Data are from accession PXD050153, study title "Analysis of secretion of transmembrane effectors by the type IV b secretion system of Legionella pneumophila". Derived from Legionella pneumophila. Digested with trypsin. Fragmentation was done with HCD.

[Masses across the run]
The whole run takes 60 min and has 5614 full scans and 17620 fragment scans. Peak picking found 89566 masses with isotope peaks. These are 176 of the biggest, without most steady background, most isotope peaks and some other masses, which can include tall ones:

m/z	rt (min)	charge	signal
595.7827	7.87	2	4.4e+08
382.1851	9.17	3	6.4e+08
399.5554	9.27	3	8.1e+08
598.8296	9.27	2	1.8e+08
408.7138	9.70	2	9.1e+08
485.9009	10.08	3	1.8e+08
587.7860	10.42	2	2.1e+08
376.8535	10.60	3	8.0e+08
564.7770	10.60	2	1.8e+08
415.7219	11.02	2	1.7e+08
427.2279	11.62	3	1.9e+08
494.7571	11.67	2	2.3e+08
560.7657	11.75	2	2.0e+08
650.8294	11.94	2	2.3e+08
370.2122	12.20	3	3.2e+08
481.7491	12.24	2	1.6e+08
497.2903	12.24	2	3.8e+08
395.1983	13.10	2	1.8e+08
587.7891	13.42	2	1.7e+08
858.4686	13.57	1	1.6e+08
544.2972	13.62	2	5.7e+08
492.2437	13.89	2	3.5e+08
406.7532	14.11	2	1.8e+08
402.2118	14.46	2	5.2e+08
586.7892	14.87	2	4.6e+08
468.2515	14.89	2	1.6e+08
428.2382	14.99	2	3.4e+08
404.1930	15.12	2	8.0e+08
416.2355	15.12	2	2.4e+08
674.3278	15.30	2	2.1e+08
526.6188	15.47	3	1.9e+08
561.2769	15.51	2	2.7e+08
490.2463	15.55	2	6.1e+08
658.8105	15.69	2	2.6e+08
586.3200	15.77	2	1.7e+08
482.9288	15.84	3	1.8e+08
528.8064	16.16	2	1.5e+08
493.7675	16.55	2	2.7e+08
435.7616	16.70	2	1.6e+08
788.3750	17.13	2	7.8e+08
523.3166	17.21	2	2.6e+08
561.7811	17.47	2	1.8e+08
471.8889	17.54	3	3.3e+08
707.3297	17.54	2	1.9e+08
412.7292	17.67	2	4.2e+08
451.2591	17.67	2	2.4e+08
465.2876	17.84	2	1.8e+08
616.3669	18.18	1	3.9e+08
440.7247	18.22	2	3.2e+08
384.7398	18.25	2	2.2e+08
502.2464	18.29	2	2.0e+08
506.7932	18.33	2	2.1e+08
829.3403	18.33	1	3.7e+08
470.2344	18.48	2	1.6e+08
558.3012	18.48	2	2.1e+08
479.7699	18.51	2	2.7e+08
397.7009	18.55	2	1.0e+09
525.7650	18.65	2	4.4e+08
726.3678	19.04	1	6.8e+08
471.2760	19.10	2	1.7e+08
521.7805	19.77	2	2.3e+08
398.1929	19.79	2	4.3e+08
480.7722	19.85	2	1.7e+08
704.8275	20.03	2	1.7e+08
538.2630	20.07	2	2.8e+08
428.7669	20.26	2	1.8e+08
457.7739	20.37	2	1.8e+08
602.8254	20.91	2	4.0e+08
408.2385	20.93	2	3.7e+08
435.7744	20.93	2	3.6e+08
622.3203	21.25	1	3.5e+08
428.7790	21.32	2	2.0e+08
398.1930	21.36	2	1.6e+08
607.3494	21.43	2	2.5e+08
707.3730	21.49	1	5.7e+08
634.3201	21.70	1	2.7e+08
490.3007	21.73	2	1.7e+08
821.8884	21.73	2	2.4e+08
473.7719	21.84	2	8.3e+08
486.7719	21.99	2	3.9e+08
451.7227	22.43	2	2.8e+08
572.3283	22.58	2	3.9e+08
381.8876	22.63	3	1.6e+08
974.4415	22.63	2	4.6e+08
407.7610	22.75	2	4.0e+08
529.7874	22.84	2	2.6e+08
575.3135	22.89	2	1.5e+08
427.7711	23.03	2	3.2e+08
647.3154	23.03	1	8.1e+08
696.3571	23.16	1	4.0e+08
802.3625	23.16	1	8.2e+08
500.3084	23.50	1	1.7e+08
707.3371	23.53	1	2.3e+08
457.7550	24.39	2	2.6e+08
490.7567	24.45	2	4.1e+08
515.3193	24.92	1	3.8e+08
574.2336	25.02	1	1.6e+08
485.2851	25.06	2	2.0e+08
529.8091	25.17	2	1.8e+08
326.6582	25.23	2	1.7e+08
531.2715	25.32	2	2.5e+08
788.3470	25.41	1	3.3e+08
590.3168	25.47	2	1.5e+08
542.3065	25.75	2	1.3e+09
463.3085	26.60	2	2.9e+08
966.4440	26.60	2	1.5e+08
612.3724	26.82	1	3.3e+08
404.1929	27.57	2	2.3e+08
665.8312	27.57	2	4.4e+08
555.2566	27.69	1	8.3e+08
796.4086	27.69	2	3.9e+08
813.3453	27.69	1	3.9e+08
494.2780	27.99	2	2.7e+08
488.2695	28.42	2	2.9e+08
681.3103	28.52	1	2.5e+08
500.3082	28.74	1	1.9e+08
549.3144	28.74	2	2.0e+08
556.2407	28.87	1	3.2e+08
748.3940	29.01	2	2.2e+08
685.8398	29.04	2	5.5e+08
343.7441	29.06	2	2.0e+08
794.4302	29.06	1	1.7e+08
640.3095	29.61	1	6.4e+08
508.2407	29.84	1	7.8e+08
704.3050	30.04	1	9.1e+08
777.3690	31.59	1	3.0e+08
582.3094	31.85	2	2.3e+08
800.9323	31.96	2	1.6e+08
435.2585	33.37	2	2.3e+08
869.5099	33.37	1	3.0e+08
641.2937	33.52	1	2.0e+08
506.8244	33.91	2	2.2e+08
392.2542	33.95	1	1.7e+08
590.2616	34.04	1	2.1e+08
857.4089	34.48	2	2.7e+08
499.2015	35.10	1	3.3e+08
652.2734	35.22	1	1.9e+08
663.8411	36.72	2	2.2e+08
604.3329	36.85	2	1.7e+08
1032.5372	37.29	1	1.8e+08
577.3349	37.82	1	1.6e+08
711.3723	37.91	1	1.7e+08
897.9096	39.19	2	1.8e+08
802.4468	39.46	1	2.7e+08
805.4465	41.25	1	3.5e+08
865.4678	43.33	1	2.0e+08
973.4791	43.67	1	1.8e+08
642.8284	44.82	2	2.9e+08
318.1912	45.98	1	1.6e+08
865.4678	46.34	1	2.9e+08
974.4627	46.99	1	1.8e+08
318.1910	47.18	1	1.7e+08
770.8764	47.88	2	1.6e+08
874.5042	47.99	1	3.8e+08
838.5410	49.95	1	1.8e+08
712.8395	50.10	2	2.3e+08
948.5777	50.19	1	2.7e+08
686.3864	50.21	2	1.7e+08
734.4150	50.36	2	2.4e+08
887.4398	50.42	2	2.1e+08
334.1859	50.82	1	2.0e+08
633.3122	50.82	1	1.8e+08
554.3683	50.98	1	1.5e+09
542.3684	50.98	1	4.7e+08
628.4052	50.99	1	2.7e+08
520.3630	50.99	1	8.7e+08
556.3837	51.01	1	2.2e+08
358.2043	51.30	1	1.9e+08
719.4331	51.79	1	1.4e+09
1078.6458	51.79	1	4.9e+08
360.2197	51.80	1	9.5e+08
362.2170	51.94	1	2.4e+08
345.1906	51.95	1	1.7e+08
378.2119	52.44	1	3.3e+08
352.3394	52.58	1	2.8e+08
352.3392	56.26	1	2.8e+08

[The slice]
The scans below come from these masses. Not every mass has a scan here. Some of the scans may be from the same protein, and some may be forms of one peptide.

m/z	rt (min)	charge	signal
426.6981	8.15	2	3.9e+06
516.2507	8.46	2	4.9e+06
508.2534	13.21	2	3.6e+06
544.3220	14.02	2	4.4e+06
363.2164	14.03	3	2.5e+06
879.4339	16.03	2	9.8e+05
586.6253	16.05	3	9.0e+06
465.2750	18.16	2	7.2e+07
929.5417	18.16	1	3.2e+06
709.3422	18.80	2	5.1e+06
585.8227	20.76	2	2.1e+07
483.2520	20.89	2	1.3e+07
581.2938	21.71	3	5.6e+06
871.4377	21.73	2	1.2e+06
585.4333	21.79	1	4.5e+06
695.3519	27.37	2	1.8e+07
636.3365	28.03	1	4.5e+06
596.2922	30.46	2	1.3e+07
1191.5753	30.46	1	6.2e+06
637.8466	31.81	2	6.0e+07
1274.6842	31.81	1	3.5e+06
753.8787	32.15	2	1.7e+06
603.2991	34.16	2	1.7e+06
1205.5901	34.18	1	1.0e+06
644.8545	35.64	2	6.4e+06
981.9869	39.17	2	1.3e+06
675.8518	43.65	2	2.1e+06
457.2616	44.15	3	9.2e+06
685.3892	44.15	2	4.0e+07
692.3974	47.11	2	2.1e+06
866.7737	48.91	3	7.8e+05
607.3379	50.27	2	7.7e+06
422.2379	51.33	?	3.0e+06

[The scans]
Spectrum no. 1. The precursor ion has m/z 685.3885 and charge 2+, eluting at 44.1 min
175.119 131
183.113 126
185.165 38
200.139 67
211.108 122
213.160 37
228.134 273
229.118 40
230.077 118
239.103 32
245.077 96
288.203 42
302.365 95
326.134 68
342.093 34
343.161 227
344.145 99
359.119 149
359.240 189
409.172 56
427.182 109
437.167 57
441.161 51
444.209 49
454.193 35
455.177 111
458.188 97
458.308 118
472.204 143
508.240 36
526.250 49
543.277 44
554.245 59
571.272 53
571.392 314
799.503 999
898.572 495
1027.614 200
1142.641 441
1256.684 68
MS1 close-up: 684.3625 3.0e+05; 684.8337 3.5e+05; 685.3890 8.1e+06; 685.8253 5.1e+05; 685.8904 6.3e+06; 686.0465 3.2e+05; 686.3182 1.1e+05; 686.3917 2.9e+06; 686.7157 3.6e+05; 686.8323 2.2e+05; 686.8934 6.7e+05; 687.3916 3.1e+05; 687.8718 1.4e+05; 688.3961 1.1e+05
What each peak is: {"y1": 175.119, "VI-CO internal": 185.165, "a2": 200.139, "b2-NH3": 211.108, "VI internal": 213.160, "b2": 228.134, "EV internal": 229.118, "ND internal": 230.077, "DE internal": 245.077, "y2": 288.203, "b3-NH3": 326.134, "b3": 343.161, "DEV internal": 344.145, "NDE internal": 359.119, "y3": 359.240, "a4": 444.209, "b4-H2O": 454.193, "b4-NH3": 455.177, "NDEV internal": 458.188, "y4": 458.308, "b4": 472.204, "a5": 543.277, "b5-NH3": 554.245, "b5": 571.272, "y5": 571.392, "y7": 799.503, "y8": 898.572, "y9": 1027.614, "y10": 1142.641, "y11": 1256.684}
ID: LNDEVIDLVALR (confidence 99%)
Protein: Large ribosomal subunit protein uL15 (rplO, Q5ZYM4)

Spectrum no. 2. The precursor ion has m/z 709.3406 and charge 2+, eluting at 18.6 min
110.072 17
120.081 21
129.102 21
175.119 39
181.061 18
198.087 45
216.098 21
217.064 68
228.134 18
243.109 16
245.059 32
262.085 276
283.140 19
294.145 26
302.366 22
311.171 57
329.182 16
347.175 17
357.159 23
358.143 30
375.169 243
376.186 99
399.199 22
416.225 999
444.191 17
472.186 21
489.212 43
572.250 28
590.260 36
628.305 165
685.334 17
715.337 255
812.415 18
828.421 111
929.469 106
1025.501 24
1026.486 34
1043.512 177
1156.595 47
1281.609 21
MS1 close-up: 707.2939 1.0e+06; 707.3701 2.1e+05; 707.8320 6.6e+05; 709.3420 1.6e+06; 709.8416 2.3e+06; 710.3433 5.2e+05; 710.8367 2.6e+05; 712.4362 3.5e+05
What each peak is: {"y1": 175.119, "b2-CH4SO": 198.087, "NT internal": 216.098, "NL internal": 228.134, "b2-NH3": 245.059, "b2": 262.085, "b3-CH4SO": 311.171, "LNT internal": 329.182, "a3": 347.175, "b3-H2O": 357.159, "b3-NH3": 358.143, "b3": 375.169, "y4-NH3": 399.199, "y4": 416.225, "b4-NH3": 472.186, "b4": 489.212, "b5-H2O": 572.250, "b5": 590.260, "y6": 628.305, "b6-H2O": 685.334, "y7": 715.337, "y8": 828.421, "y9": 929.469, "y10-H2O": 1025.501, "y10-NH3": 1026.486, "y10": 1043.512, "y11": 1156.595}
ID: M[Oxidation]NLNTLSPDPGSR (confidence 99%)
Protein: Large ribosomal subunit protein uL15 (rplO, Q5ZYM4)

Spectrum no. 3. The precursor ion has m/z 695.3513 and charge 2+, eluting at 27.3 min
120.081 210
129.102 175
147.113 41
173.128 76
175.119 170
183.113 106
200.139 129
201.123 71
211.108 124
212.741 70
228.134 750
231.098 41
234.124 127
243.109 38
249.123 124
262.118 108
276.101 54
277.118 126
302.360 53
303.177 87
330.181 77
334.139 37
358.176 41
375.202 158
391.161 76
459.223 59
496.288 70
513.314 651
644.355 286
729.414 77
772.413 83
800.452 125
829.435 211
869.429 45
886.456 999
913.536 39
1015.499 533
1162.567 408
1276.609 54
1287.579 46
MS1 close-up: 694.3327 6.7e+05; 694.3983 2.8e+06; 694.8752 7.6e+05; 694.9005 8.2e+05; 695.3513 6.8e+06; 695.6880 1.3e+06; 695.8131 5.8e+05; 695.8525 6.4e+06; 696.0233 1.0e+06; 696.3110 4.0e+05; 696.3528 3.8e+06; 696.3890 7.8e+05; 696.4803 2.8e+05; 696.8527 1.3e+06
What each peak is: {"imm F": 120.081, "y1": 175.119, "a2": 200.139, "b2-NH3": 211.108, "b2": 228.134, "NF-CO internal": 234.124, "GGQ internal": 243.109, "FE-CO internal": 249.123, "NF internal": 262.118, "FE internal": 277.118, "y2": 303.177, "FEG internal": 334.139, "b3-NH3": 358.176, "b3": 375.202, "NFE internal": 391.161, "y4-NH3": 496.288, "y4": 513.314, "y5": 644.355, "y6": 772.413, "y7": 829.435, "y8-NH3": 869.429, "y8": 886.456, "y9": 1015.499, "y10": 1162.567, "y11": 1276.609}
ID: INFEGGQMPIQR (confidence 99%)
Protein: Large ribosomal subunit protein uL15 (rplO, Q5ZYM4)

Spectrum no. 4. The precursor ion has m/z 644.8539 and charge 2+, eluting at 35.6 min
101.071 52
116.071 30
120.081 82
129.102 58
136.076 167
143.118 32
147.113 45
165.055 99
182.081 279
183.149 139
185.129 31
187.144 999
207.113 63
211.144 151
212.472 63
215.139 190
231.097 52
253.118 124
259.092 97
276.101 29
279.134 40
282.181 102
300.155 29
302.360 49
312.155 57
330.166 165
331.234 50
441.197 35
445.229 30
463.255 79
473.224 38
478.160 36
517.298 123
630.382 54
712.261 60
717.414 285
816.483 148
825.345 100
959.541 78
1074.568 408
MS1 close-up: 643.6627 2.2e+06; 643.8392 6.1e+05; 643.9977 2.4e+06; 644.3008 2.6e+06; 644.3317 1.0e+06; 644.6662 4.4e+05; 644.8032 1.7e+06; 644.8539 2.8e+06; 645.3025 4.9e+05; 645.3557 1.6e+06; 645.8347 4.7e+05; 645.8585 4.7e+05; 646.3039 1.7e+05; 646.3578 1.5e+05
What each peak is: {"y1-H2O": 129.102, "y1": 147.113, "LA internal": 185.129, "a2": 187.144, "b2": 215.139, "DE[Methyl]-CO internal": 231.097, "DE[Methyl] internal": 259.092, "LGE internal": 300.155, "b3-H2O": 312.155, "b3": 330.166, "y3": 331.234, "a4": 445.229, "b4": 473.224, "y5": 517.298, "y6": 630.382, "y7": 717.414, "y8": 816.483, "y9": 959.541, "y10": 1074.568}
ID: TIDE[Methyl]VSLGELAK (confidence 90%)
Protein: Large ribosomal subunit protein uL15 (rplO, Q5ZYM4)

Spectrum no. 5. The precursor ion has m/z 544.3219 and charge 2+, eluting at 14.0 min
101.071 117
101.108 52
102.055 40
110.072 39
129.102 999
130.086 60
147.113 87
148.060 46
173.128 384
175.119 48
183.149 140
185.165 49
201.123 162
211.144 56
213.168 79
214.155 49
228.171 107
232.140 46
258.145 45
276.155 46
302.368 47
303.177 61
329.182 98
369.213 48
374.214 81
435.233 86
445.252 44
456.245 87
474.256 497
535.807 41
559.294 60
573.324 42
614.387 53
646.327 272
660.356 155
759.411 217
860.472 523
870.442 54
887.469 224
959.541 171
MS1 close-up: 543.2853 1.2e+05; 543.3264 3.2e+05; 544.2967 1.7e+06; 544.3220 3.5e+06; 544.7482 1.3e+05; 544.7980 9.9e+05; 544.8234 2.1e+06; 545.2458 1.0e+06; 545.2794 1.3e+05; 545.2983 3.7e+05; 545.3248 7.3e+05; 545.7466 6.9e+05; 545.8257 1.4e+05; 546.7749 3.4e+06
What each peak is: {"a1": 101.108, "imm E": 102.055, "y1-H2O": 129.102, "y1-NH3": 130.086, "y1": 147.113, "VT-CO internal": 173.128, "VT internal": 201.123, "b2-NH3": 211.144, "b2": 228.171, "y2-H2O": 258.145, "y2": 276.155, "y4-H2O": 456.245, "y4": 474.256, "precursor-NH3 2+": 535.807, "y5": 573.324, "b6": 614.387, "y6": 660.356, "y8": 860.472, "y9": 959.541}
ID: KVTVSVPTEK (confidence 99%)
Protein: Trigger factor (tig, Q5ZUD8)

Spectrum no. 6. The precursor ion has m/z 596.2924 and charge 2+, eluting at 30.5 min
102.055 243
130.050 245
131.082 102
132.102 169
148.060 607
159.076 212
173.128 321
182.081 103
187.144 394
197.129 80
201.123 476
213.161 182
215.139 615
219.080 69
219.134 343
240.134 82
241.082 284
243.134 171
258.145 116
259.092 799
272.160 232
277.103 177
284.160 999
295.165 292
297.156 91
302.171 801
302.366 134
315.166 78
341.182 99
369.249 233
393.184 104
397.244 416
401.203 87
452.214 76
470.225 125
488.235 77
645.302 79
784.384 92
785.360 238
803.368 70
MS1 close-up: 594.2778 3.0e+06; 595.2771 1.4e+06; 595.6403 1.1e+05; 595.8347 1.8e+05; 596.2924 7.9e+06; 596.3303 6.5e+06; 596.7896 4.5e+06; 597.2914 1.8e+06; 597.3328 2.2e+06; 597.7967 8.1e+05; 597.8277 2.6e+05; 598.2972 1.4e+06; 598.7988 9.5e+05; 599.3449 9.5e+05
What each peak is: {"imm E": 102.055, "y1-H2O": 130.050, "a2": 131.082, "y1": 148.060, "b2": 159.076, "SLG-H2O internal": 240.134, "SLG internal": 258.145, "y2-H2O": 259.092, "b3": 272.160, "y2": 277.103, "SLGG internal": 315.166, "b4": 401.203, "b5-H2O": 470.225, "b5": 488.235, "b9-H2O": 784.384}
ID: SAIESLGGSIEE (confidence 95%)
Protein: Large ribosomal subunit protein uL15 (rplO, Q5ZYM4)

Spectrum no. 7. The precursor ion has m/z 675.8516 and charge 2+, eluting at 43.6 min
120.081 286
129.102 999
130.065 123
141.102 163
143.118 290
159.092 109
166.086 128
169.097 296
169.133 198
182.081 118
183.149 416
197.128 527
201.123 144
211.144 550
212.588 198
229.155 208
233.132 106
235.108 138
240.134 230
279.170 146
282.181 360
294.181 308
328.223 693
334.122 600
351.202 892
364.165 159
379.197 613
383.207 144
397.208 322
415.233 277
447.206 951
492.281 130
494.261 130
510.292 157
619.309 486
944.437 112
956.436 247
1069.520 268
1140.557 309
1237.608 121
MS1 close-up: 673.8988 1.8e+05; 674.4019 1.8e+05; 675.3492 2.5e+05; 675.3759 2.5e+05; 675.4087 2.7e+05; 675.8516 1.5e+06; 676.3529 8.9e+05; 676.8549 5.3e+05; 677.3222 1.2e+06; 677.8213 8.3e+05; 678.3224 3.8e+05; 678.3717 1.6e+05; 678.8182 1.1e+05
What each peak is: {"imm F": 120.081, "y1": 166.086, "a2": 183.149, "b2": 211.144, "b3": 282.181, "y2": 294.181, "PALD internal": 397.208, "b5-H2O": 492.281, "y4": 494.261, "b5": 510.292, "y11 2+": 619.309, "y8": 956.436, "y9": 1069.520, "y10": 1140.557, "y11": 1237.608}
ID: LPALDEAFAEKF (confidence 99%)
Protein: Trigger factor (tig, Q5ZUD8)

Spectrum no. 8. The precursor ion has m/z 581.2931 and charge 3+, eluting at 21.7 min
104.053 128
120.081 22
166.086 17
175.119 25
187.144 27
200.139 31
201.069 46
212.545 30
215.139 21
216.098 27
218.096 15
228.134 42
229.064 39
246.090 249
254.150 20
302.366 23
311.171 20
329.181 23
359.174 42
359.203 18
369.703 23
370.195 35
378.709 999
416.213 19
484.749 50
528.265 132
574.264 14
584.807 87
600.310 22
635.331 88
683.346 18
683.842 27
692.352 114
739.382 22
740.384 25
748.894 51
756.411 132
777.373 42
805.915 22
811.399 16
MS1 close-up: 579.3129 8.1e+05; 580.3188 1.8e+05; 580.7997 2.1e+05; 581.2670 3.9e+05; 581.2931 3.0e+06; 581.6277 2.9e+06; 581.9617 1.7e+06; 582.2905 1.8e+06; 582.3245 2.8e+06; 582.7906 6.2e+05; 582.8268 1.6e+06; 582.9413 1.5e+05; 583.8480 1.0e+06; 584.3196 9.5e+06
What each peak is: {"imm M": 104.053, "y1": 175.119, "TL-CO internal": 187.144, "NL-CO internal": 200.139, "TL internal": 215.139, "NT internal": 216.098, "a2": 218.096, "NL internal": 228.134, "b2-NH3": 229.064, "b2": 246.090, "LNT-H2O internal": 311.171, "LNT internal": 329.181, "b3": 359.174, "y3": 359.203, "y7-H2O 2+": 369.703, "y7-NH3 2+": 370.195, "y7 2+": 378.709, "NTLS internal": 416.213, "y9 2+": 484.749, "y10 2+": 528.265, "b5": 574.264, "y11 2+": 584.807, "y12 2+": 635.331, "y13-H2O 2+": 683.346, "y13-NH3 2+": 683.842, "y13 2+": 692.352, "y7-NH3": 739.382, "y14-NH3 2+": 740.384, "y14 2+": 748.894, "y7": 756.411, "y15 2+": 805.915}
ID: MNLNTLSPDPGSRPSR (confidence 99%)
Protein: Large ribosomal subunit protein uL15 (rplO, Q5ZYM4)

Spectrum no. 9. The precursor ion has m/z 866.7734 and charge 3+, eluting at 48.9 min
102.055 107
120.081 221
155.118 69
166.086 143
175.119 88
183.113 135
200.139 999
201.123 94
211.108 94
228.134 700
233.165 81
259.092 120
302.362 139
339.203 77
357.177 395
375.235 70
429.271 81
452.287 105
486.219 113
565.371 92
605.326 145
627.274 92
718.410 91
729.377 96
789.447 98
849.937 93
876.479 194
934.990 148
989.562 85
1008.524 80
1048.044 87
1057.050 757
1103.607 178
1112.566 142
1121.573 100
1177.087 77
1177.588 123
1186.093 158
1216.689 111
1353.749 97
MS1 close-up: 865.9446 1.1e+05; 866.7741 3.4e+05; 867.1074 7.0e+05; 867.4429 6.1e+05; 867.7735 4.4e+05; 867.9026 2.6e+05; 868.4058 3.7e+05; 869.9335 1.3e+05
What each peak is: {"imm E": 102.055, "imm F": 120.081, "y1": 175.119, "LS-H2O internal": 183.113, "a2": 200.139, "LS internal": 201.123, "b2-NH3": 211.108, "b2": 228.134, "EE internal": 259.092, "b3": 357.177, "y3": 375.235, "b4": 486.219, "y5": 605.326, "y6": 718.410, "y7": 789.447, "y15 2+": 849.937, "y8": 876.479, "y17 2+": 934.990, "y9": 989.562, "y18 2+": 1008.524, "y19-H2O 2+": 1048.044, "y19 2+": 1057.050, "y10": 1103.607, "y20-H2O 2+": 1112.566, "y20 2+": 1121.573, "y21-H2O 2+": 1177.087, "y21-NH3 2+": 1177.588, "y21 2+": 1186.093, "y11": 1216.689, "y12": 1353.749}
ID: NLEEPFGLTEDHLNLSAITESIR (confidence 99%)
Protein: Bestrophin, RFP-TM, chloride channel (JBJ86_13445, A0AAN5T1N3)

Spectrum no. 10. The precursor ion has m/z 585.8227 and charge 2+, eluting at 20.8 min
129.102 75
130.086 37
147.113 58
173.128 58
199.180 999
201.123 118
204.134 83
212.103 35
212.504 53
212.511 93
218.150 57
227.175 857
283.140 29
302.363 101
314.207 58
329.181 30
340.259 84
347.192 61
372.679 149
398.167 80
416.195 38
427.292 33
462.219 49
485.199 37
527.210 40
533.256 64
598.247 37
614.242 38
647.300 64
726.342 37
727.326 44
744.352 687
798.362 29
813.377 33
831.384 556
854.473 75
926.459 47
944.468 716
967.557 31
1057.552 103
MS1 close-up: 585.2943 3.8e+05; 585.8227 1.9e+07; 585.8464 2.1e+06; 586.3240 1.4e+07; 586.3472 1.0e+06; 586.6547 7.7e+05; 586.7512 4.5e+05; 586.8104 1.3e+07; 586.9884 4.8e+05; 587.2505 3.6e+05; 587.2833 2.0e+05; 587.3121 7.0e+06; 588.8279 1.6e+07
What each peak is: {"y1-H2O": 129.102, "y1-NH3": 130.086, "y1": 147.113, "a2": 199.180, "y2-NH3": 201.123, "PN internal": 212.103, "y2": 218.150, "b2": 227.175, "PNA internal": 283.140, "LLS internal": 314.207, "y3-H2O": 329.181, "b3": 340.259, "y3": 347.192, "y7 2+": 372.679, "PNAD internal": 398.167, "y8 2+": 416.195, "b4": 427.292, "y4": 462.219, "PNADE internal": 527.210, "y5": 533.256, "PNADEA internal": 598.247, "y6": 647.300, "y7-H2O": 726.342, "y7-NH3": 727.326, "y7": 744.352, "y8-H2O": 813.377, "y8": 831.384, "y9-H2O": 926.459, "y9": 944.468, "y10": 1057.552}
ID: ILLSPNADEAK (confidence 99%)
Protein: Bestrophin, RFP-TM, chloride channel (JBJ86_13445, A0AAN5T1N3)

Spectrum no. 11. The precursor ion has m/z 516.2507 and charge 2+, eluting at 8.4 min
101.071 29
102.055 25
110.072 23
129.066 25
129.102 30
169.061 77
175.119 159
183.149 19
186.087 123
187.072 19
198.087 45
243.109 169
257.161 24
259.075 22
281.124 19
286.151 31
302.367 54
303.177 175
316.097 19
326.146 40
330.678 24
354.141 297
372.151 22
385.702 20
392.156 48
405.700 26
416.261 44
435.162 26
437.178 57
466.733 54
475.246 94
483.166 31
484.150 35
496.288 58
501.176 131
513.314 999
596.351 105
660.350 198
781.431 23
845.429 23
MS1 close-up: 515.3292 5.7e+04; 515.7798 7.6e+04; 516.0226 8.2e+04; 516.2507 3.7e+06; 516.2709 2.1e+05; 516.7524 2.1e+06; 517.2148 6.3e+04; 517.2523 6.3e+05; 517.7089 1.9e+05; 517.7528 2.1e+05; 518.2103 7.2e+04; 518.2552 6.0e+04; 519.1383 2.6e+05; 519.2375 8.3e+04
Relative to scan 3, this peptide measures about 358.20 Da lighter. Shared peaks include that scan's y1, y2 and y4.
What each peak is: {"imm Q": 101.071, "a1": 102.055, "b2-H2O": 169.061, "y1": 175.119, "GQ internal": 186.087, "b2": 187.072, "GGQ internal": 243.109, "y4 2+": 257.161, "y2-NH3": 286.151, "y2": 303.177, "y5 2+": 330.678, "b4-H2O": 354.141, "b4": 372.151, "y3": 416.261, "y4-NH3": 496.288, "b5-H2O": 501.176, "y4": 513.314, "y5-CH4SO": 596.351, "y5": 660.350, "y7-CH4SO": 781.431, "y7": 845.429}
ID: EGGQM[Oxidation]PIQR (confidence 99%)
Protein: Large ribosomal subunit protein uL15 (rplO, Q5ZYM4)

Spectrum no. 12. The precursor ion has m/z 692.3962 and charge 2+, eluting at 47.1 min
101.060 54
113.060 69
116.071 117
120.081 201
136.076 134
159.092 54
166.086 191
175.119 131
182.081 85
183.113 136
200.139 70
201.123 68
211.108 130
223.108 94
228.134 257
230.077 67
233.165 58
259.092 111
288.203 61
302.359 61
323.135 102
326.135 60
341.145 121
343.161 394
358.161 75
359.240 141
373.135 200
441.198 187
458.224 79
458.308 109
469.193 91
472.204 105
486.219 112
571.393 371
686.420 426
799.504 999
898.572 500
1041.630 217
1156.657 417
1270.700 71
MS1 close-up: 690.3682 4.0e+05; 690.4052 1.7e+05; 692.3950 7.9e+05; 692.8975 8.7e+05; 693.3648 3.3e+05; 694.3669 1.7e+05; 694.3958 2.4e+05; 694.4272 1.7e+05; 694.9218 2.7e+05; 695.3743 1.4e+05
What each peak is: {"y1": 175.119, "a2": 200.139, "b2-NH3": 211.108, "b2": 228.134, "y2": 288.203, "b3-NH3": 326.135, "b3": 343.161, "y3": 359.240, "b4": 472.204, "y9": 1041.630, "y10": 1156.657, "y11": 1270.700}
ID: LNDEVIDLLALR (confidence 90%); else LNDEIVDLLALR (confidence 5%)
The order of two neighbouring residues is in doubt.
Protein: a variant or close relative of Large ribosomal subunit protein uL15 (rplO, Q5ZYM4)

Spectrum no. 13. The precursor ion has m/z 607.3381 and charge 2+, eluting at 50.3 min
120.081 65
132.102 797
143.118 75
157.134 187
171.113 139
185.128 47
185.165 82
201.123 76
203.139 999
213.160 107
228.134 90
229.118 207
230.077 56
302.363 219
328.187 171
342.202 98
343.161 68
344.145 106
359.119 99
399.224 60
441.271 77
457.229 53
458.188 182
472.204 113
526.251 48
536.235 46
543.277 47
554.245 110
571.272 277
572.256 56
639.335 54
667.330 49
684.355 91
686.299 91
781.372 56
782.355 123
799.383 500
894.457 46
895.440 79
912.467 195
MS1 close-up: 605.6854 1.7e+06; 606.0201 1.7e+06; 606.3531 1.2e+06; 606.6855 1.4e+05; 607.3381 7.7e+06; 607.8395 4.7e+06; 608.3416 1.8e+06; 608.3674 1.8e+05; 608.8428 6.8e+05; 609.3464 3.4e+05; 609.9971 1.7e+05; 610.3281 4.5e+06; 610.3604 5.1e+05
Relative to scan 1, this peptide measures about 156.10 Da lighter. Shared peaks include that scan's b2, b3, b4 and b5. Moved by the same mass: scan 1's y2 to 132.102 (y1 here), y3 to 203.139 (y2 here).
What each peak is: {"y1": 132.102, "VA-CO internal": 143.118, "VA internal": 171.113, "y2-H2O": 185.128, "VI-CO internal": 185.165, "EV-CO internal": 201.123, "y2": 203.139, "VI internal": 213.160, "b2": 228.134, "EV internal": 229.118, "ND internal": 230.077, "VID internal": 328.187, "EVI internal": 342.202, "b3": 343.161, "DEV internal": 344.145, "NDE internal": 359.119, "DLVA internal": 399.224, "VIDL internal": 441.271, "DEVI internal": 457.229, "NDEV internal": 458.188, "b4": 472.204, "a5": 543.277, "b5-NH3": 554.245, "b5": 571.272, "b6-NH3": 667.330, "b6": 684.355, "b7-H2O": 781.372, "b7-NH3": 782.355, "b7": 799.383, "b8-H2O": 894.457, "b8-NH3": 895.440, "b8": 912.467}
ID: LNDEVIDLVAL (confidence 99%)
Protein: Large ribosomal subunit protein uL15 (rplO, Q5ZYM4)

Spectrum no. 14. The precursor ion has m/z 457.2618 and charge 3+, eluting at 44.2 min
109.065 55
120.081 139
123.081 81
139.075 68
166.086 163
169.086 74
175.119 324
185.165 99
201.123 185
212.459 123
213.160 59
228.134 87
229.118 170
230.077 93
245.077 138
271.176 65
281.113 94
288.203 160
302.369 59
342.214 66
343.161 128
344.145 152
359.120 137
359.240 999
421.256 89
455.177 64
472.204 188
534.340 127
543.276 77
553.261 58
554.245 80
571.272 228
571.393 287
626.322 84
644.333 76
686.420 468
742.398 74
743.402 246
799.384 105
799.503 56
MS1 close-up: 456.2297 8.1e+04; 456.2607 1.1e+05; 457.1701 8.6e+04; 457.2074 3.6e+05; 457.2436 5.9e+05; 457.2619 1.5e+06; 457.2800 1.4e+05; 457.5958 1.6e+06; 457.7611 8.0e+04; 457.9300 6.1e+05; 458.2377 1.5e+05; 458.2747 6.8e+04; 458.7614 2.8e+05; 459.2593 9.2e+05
Same neutral mass as scan 1, in a different charge state and at about the same time. The peaks in common include that scan's b3, b4, b5, y1, y2, y3, y5 and y7.
What each peak is: {"y1": 175.119, "VI-CO internal": 185.165, "EV-CO internal": 201.123, "VI internal": 213.160, "b2": 228.134, "EV internal": 229.118, "ND internal": 230.077, "DE internal": 245.077, "y2-NH3": 271.176, "y2": 288.203, "y3-NH3": 342.214, "b3": 343.161, "DEV internal": 344.145, "NDE internal": 359.120, "y3": 359.240, "b4-NH3": 455.177, "b4": 472.204, "a5": 543.276, "b5-H2O": 553.261, "b5-NH3": 554.245, "b5": 571.272, "y5": 571.393, "y6": 686.420, "b7": 799.384, "y7": 799.503}
ID: LNDEVIDLVALR (confidence 99%)
Protein: Large ribosomal subunit protein uL15 (rplO, Q5ZYM4)

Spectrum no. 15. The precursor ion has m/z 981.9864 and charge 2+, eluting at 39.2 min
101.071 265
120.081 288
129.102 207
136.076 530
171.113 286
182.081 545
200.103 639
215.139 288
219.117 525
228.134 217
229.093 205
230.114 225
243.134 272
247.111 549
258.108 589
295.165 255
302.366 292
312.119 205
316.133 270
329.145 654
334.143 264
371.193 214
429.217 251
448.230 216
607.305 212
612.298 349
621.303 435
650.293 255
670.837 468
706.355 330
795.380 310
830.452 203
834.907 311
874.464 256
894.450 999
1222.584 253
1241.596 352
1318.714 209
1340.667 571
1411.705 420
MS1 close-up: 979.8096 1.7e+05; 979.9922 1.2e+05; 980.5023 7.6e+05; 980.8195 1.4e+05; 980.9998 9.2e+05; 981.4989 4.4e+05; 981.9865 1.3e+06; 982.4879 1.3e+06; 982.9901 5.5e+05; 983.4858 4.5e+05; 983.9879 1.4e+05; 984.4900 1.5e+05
What each peak is: {"imm Q": 101.071, "imm Y": 136.076, "VA internal": 171.113, "y1": 182.081, "AQ internal": 200.103, "EL-CO internal": 215.139, "a2": 219.117, "QE-CO internal": 230.114, "EL internal": 243.134, "b2": 247.111, "QE internal": 258.108, "y2": 295.165, "b3-H2O": 316.133, "AQE internal": 329.145, "b3": 334.143, "QEL internal": 371.193, "b4-H2O": 429.217, "PNHV internal": 448.230, "b11-H2O 2+": 612.298, "b11 2+": 621.303, "b12 2+": 670.837, "b13 2+": 706.355, "b7": 795.380, "b8-CH4SO": 830.452, "b15 2+": 834.907, "b8": 894.450, "b11": 1241.596, "b12": 1340.667, "b13": 1411.705}
ID: M[Oxidation]VSLPNHVPSYVAQELY (confidence 99%)
Protein: Bestrophin, RFP-TM, chloride channel (JBJ86_13445, A0AAN5T1N3)

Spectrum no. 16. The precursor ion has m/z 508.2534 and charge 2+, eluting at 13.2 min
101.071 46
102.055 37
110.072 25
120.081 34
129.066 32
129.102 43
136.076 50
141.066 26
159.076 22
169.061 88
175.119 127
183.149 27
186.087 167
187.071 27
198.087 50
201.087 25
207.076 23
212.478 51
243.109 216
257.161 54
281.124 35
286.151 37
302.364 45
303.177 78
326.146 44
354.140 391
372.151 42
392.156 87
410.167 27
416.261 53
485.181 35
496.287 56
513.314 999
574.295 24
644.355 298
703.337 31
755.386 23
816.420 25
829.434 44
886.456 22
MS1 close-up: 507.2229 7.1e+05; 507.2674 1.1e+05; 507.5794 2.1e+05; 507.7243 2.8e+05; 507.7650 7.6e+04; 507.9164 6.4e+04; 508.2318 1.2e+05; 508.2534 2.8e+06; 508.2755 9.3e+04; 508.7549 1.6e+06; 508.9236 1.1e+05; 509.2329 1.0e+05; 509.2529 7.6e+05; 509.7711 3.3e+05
Compared with scan 11, this peptide measures about 15.99 Da lighter. The peaks in common include that scan's b2, b4, y1, y2, y3, y4 and y4 2+. Shifted by that mass: that scan's y5 to 644.355, y7 to 829.434.
What each peak is: {"imm Q": 101.071, "a1": 102.055, "a2": 159.076, "b2-H2O": 169.061, "y1": 175.119, "GQ internal": 186.087, "b2": 187.071, "GGQ internal": 243.109, "y4 2+": 257.161, "y2-NH3": 286.151, "y2": 303.177, "b4-H2O": 354.140, "b4": 372.151, "y3": 416.261, "b5-H2O": 485.181, "y4-NH3": 496.287, "y4": 513.314, "y5": 644.355, "y6-NH3": 755.386, "y7": 829.434, "y8": 886.456}
ID: EGGQMPIQR (confidence 99%)
Protein: Large ribosomal subunit protein uL15 (rplO, Q5ZYM4)

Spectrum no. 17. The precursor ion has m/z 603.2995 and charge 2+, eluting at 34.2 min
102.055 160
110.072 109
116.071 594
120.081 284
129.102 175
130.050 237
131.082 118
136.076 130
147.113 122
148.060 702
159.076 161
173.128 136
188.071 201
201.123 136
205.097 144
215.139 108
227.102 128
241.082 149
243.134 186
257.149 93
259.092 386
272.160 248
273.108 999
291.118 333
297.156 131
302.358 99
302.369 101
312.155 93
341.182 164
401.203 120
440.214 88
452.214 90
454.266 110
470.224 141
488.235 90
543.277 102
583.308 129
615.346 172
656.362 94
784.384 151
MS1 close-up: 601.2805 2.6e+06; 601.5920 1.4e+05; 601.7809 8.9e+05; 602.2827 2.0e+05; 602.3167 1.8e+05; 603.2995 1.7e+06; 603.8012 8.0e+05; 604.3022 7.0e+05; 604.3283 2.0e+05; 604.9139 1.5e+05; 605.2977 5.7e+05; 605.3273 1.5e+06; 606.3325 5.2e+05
Against scan 6, this peptide measures about 14.01 Da heavier. Shared peaks include that scan's b2, b3, b4, b5 and y1. Shifted by that mass: scan 6's y2 to 291.118.
What each peak is: {"imm E": 102.055, "y1-H2O": 130.050, "a2": 131.082, "y1": 148.060, "b2": 159.076, "SL-CO internal": 173.128, "SL internal": 201.123, "IE-CO internal": 215.139, "IE internal": 243.134, "IE[Methyl] internal": 257.149, "b3": 272.160, "y2-H2O": 273.108, "y2": 291.118, "b4": 401.203, "b5-H2O": 470.224, "b5": 488.235, "b6-H2O": 583.308, "b9-H2O": 784.384}
ID: SAIESLGGSIE[Methyl]E (confidence 90%)
Protein: Large ribosomal subunit protein uL15 (rplO, Q5ZYM4)

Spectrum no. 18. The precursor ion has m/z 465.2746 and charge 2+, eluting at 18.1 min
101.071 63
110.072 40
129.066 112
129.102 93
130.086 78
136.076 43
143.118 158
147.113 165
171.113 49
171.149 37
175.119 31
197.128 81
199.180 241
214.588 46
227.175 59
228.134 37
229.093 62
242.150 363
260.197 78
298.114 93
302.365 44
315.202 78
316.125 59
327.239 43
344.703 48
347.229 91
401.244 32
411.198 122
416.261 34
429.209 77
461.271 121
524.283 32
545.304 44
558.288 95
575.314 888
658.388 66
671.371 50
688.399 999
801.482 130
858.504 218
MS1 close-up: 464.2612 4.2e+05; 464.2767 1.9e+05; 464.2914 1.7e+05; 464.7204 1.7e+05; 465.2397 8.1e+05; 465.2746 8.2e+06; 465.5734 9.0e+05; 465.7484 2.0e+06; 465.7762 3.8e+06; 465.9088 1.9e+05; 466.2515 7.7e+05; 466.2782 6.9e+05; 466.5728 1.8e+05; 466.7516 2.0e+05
What each peak is: {"a2": 101.071, "b2": 129.066, "y1-H2O": 129.102, "y1-NH3": 130.086, "GL-CO internal": 143.118, "y1": 147.113, "GL internal": 171.113, "LI-CO internal": 199.180, "LI internal": 227.175, "IN internal": 228.134, "NN internal": 229.093, "b3": 242.150, "y2": 260.197, "NNS-H2O internal": 298.114, "NNS internal": 316.125, "y6 2+": 344.703, "y3": 347.229, "y7 2+": 401.244, "INNS internal": 429.209, "y4": 461.271, "y5-NH3": 558.288, "y5": 575.314, "y6-NH3": 671.371, "y6": 688.399, "y7": 801.482, "y8": 858.504}
ID: AGLINNSIK (confidence 99%)
Protein: Large ribosomal subunit protein uL15 (rplO, Q5ZYM4)

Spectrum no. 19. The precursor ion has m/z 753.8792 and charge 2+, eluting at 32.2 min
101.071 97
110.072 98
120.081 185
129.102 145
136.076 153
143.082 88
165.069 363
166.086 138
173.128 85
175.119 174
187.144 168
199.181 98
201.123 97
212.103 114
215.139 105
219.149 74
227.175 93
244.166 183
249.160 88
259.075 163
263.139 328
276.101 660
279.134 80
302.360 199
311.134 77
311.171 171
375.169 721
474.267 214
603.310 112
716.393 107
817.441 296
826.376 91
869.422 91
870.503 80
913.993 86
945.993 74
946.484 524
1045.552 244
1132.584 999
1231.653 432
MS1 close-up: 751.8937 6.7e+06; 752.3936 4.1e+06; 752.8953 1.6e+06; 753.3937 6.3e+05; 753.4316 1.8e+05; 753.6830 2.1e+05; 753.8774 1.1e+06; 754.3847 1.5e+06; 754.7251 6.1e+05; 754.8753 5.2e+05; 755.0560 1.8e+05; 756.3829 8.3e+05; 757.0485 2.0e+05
What each peak is: {"imm Q": 101.071, "y1": 175.119, "TL-CO internal": 187.144, "b2-CH4SO": 212.103, "TL internal": 215.139, "b2-NH3": 259.075, "b2": 276.101, "b3-CH4SO": 311.171, "b3": 375.169, "y4": 474.267, "y5": 603.310, "y6": 716.393, "y7": 817.441, "y8": 946.484, "y9": 1045.552, "y10": 1132.584, "y11": 1231.653}
ID: M[Oxidation]QVSVETLEGLER (confidence 99%)
Protein: Trigger factor (tig, Q5ZUD8)

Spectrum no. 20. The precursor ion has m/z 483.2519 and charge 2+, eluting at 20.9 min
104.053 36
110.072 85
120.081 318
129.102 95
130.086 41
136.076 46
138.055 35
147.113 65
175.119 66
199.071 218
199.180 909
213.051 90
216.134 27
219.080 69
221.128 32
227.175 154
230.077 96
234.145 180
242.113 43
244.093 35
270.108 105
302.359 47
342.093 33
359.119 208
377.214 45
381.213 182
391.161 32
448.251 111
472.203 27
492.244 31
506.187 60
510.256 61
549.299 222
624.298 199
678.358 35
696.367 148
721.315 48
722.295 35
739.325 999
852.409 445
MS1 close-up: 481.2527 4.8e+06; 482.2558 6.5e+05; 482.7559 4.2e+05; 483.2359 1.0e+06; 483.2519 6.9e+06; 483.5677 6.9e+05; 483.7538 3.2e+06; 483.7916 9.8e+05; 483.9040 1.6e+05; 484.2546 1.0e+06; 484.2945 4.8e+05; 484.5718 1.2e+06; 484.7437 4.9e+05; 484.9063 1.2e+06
What each peak is: {"imm F": 120.081, "y1-H2O": 129.102, "y1-NH3": 130.086, "y1": 147.113, "a2": 199.180, "y2-H2O": 216.134, "b2": 227.175, "DN internal": 230.077, "y2": 234.145, "NE internal": 244.093, "DNE internal": 359.119, "y3": 381.213, "NEF internal": 391.161, "LDNE internal": 472.203, "y4-H2O": 492.244, "DNEF internal": 506.187, "y4": 510.256, "y5": 624.298, "y6-H2O": 721.315, "y6-NH3": 722.295, "y6": 739.325, "y7": 852.409}
ID: LLDNEFSK (confidence 99%)
Protein: Bestrophin, RFP-TM, chloride channel (JBJ86_13445, A0AAN5T1N3)

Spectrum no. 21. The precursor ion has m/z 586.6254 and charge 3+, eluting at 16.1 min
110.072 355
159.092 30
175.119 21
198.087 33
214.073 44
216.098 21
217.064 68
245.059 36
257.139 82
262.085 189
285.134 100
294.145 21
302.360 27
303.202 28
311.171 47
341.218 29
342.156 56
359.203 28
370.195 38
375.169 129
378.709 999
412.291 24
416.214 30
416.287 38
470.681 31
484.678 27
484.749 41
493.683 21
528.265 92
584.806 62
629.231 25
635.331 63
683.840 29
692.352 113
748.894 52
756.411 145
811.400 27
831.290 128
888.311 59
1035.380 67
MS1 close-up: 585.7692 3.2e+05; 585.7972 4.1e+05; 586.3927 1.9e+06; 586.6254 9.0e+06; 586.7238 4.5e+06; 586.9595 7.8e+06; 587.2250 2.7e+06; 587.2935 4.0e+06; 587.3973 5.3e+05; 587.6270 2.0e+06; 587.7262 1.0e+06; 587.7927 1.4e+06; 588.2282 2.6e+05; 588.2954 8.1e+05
Compared with scan 8, the neutral mass is about 16.00 Da heavier. The peaks in common include scan 8's y7, y7 2+, y9 2+, y10 2+, y11 2+, y12 2+, y13 2+ and y14 2+. Moved by the same mass: scan 8's b2 to 262.085, b3 to 375.169.
What each peak is: {"y1": 175.119, "b2-CH4SO": 198.087, "NT internal": 216.098, "b2-NH3": 245.059, "b2": 262.085, "b3-CH4SO": 311.171, "y3": 359.203, "y7-NH3 2+": 370.195, "b3": 375.169, "y7 2+": 378.709, "NTLS internal": 416.214, "y9 2+": 484.749, "y10 2+": 528.265, "y11 2+": 584.806, "y12 2+": 635.331, "y13-NH3 2+": 683.840, "y13 2+": 692.352, "y14 2+": 748.894, "y7": 756.411}
ID: M[Oxidation]NLNTLSPDPGSRPSR (confidence 99%)
Protein: Large ribosomal subunit protein uL15 (rplO, Q5ZYM4)

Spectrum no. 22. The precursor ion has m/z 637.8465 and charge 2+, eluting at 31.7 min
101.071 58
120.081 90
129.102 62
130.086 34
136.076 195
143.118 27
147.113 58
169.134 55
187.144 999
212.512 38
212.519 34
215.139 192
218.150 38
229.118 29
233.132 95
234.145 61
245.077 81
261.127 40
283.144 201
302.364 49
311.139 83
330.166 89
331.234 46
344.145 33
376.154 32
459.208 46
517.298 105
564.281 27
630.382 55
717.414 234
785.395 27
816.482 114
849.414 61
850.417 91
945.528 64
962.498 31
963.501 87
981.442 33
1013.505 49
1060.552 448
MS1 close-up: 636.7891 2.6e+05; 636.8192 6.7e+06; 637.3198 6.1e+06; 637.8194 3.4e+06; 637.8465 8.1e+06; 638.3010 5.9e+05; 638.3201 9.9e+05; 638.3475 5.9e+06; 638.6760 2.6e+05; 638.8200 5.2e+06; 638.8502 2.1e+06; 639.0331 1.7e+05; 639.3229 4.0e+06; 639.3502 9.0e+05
Compared with scan 4, the neutral mass is about 14.01 Da lighter. Recurring here: scan 4's b2, b3, y1, y3, y5, y6, y7 and y8. Shifted by that mass: that scan's b4 to 459.208, y9 to 945.528, y10 to 1060.552.
What each peak is: {"y1-H2O": 129.102, "y1-NH3": 130.086, "y1": 147.113, "a2": 187.144, "b2": 215.139, "y2": 218.150, "ID internal": 229.118, "DE internal": 245.077, "b3": 330.166, "y3": 331.234, "DEV internal": 344.145, "b4": 459.208, "y5": 517.298, "y6": 630.382, "y7": 717.414, "y8": 816.482, "y9": 945.528, "y10": 1060.552}
ID: TIDEVSLGELAK (confidence 99%)
Protein: Large ribosomal subunit protein uL15 (rplO, Q5ZYM4)

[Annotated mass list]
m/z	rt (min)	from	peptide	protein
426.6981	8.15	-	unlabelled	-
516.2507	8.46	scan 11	EGGQM[Oxidation]PIQR	rplO
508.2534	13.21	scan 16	EGGQMPIQR	rplO
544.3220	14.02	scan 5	KVTVSVPTEK	tig
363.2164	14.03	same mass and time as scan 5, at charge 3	KVTVSVPTEK	tig
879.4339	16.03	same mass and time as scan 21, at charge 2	M[Oxidation]NLNTLSPDPGSRPSR	rplO
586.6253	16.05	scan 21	M[Oxidation]NLNTLSPDPGSRPSR	rplO
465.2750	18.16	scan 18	AGLINNSIK	rplO
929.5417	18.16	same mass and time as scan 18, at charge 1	AGLINNSIK	rplO
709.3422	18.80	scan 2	M[Oxidation]NLNTLSPDPGSR	rplO
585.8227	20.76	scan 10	ILLSPNADEAK	Bestrophin, RFP-TM, chloride channel (A0AAN5T1N3)
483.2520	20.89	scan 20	LLDNEFSK	Bestrophin, RFP-TM, chloride channel (A0AAN5T1N3)
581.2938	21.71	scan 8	MNLNTLSPDPGSRPSR	rplO
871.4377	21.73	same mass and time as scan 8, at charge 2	MNLNTLSPDPGSRPSR	rplO
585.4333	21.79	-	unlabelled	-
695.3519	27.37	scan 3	INFEGGQMPIQR	rplO
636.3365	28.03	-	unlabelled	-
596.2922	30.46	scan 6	SAIESLGGSIEE	rplO
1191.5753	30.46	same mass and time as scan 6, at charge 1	SAIESLGGSIEE	rplO
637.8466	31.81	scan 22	TIDEVSLGELAK	rplO
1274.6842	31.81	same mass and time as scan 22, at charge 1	TIDEVSLGELAK	rplO
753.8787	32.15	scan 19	M[Oxidation]QVSVETLEGLER	tig
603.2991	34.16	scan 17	SAIESLGGSIE[Methyl]E	rplO
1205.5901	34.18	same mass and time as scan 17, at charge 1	SAIESLGGSIE[Methyl]E	rplO
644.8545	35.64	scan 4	TIDE[Methyl]VSLGELAK	rplO
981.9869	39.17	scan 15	M[Oxidation]VSLPNHVPSYVAQELY	Bestrophin, RFP-TM, chloride channel (A0AAN5T1N3)
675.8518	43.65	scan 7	LPALDEAFAEKF	tig
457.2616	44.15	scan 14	LNDEVIDLVALR	rplO
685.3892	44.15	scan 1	LNDEVIDLVALR	rplO
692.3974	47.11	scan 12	LNDEVIDLLALR	a variant or close relative of rplO
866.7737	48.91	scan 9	NLEEPFGLTEDHLNLSAITESIR	Bestrophin, RFP-TM, chloride channel (A0AAN5T1N3)
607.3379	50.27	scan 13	LNDEVIDLVAL	rplO
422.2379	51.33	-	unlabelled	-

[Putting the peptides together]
- Scans 1, 2, 3, 4, 6, 8, 11, 12, 13, 14, 16, 17, 18, 21 and 22: 10 peptides of Large ribosomal subunit protein uL15 (rplO, Q5ZYM4) or of its close relatives.
- Scans 5, 7 and 19: 3 peptides of Trigger factor (tig, Q5ZUD8). These scans cover residues 1-23 and 245-256 of its 443 residues.
- Scans 9, 10, 15 and 20: 4 peptides of Bestrophin, RFP-TM, chloride channel (JBJ86_13445, A0AAN5T1N3). These scans cover residues 96-106, 138-154, 171-178 and 245-267 of its 286 residues.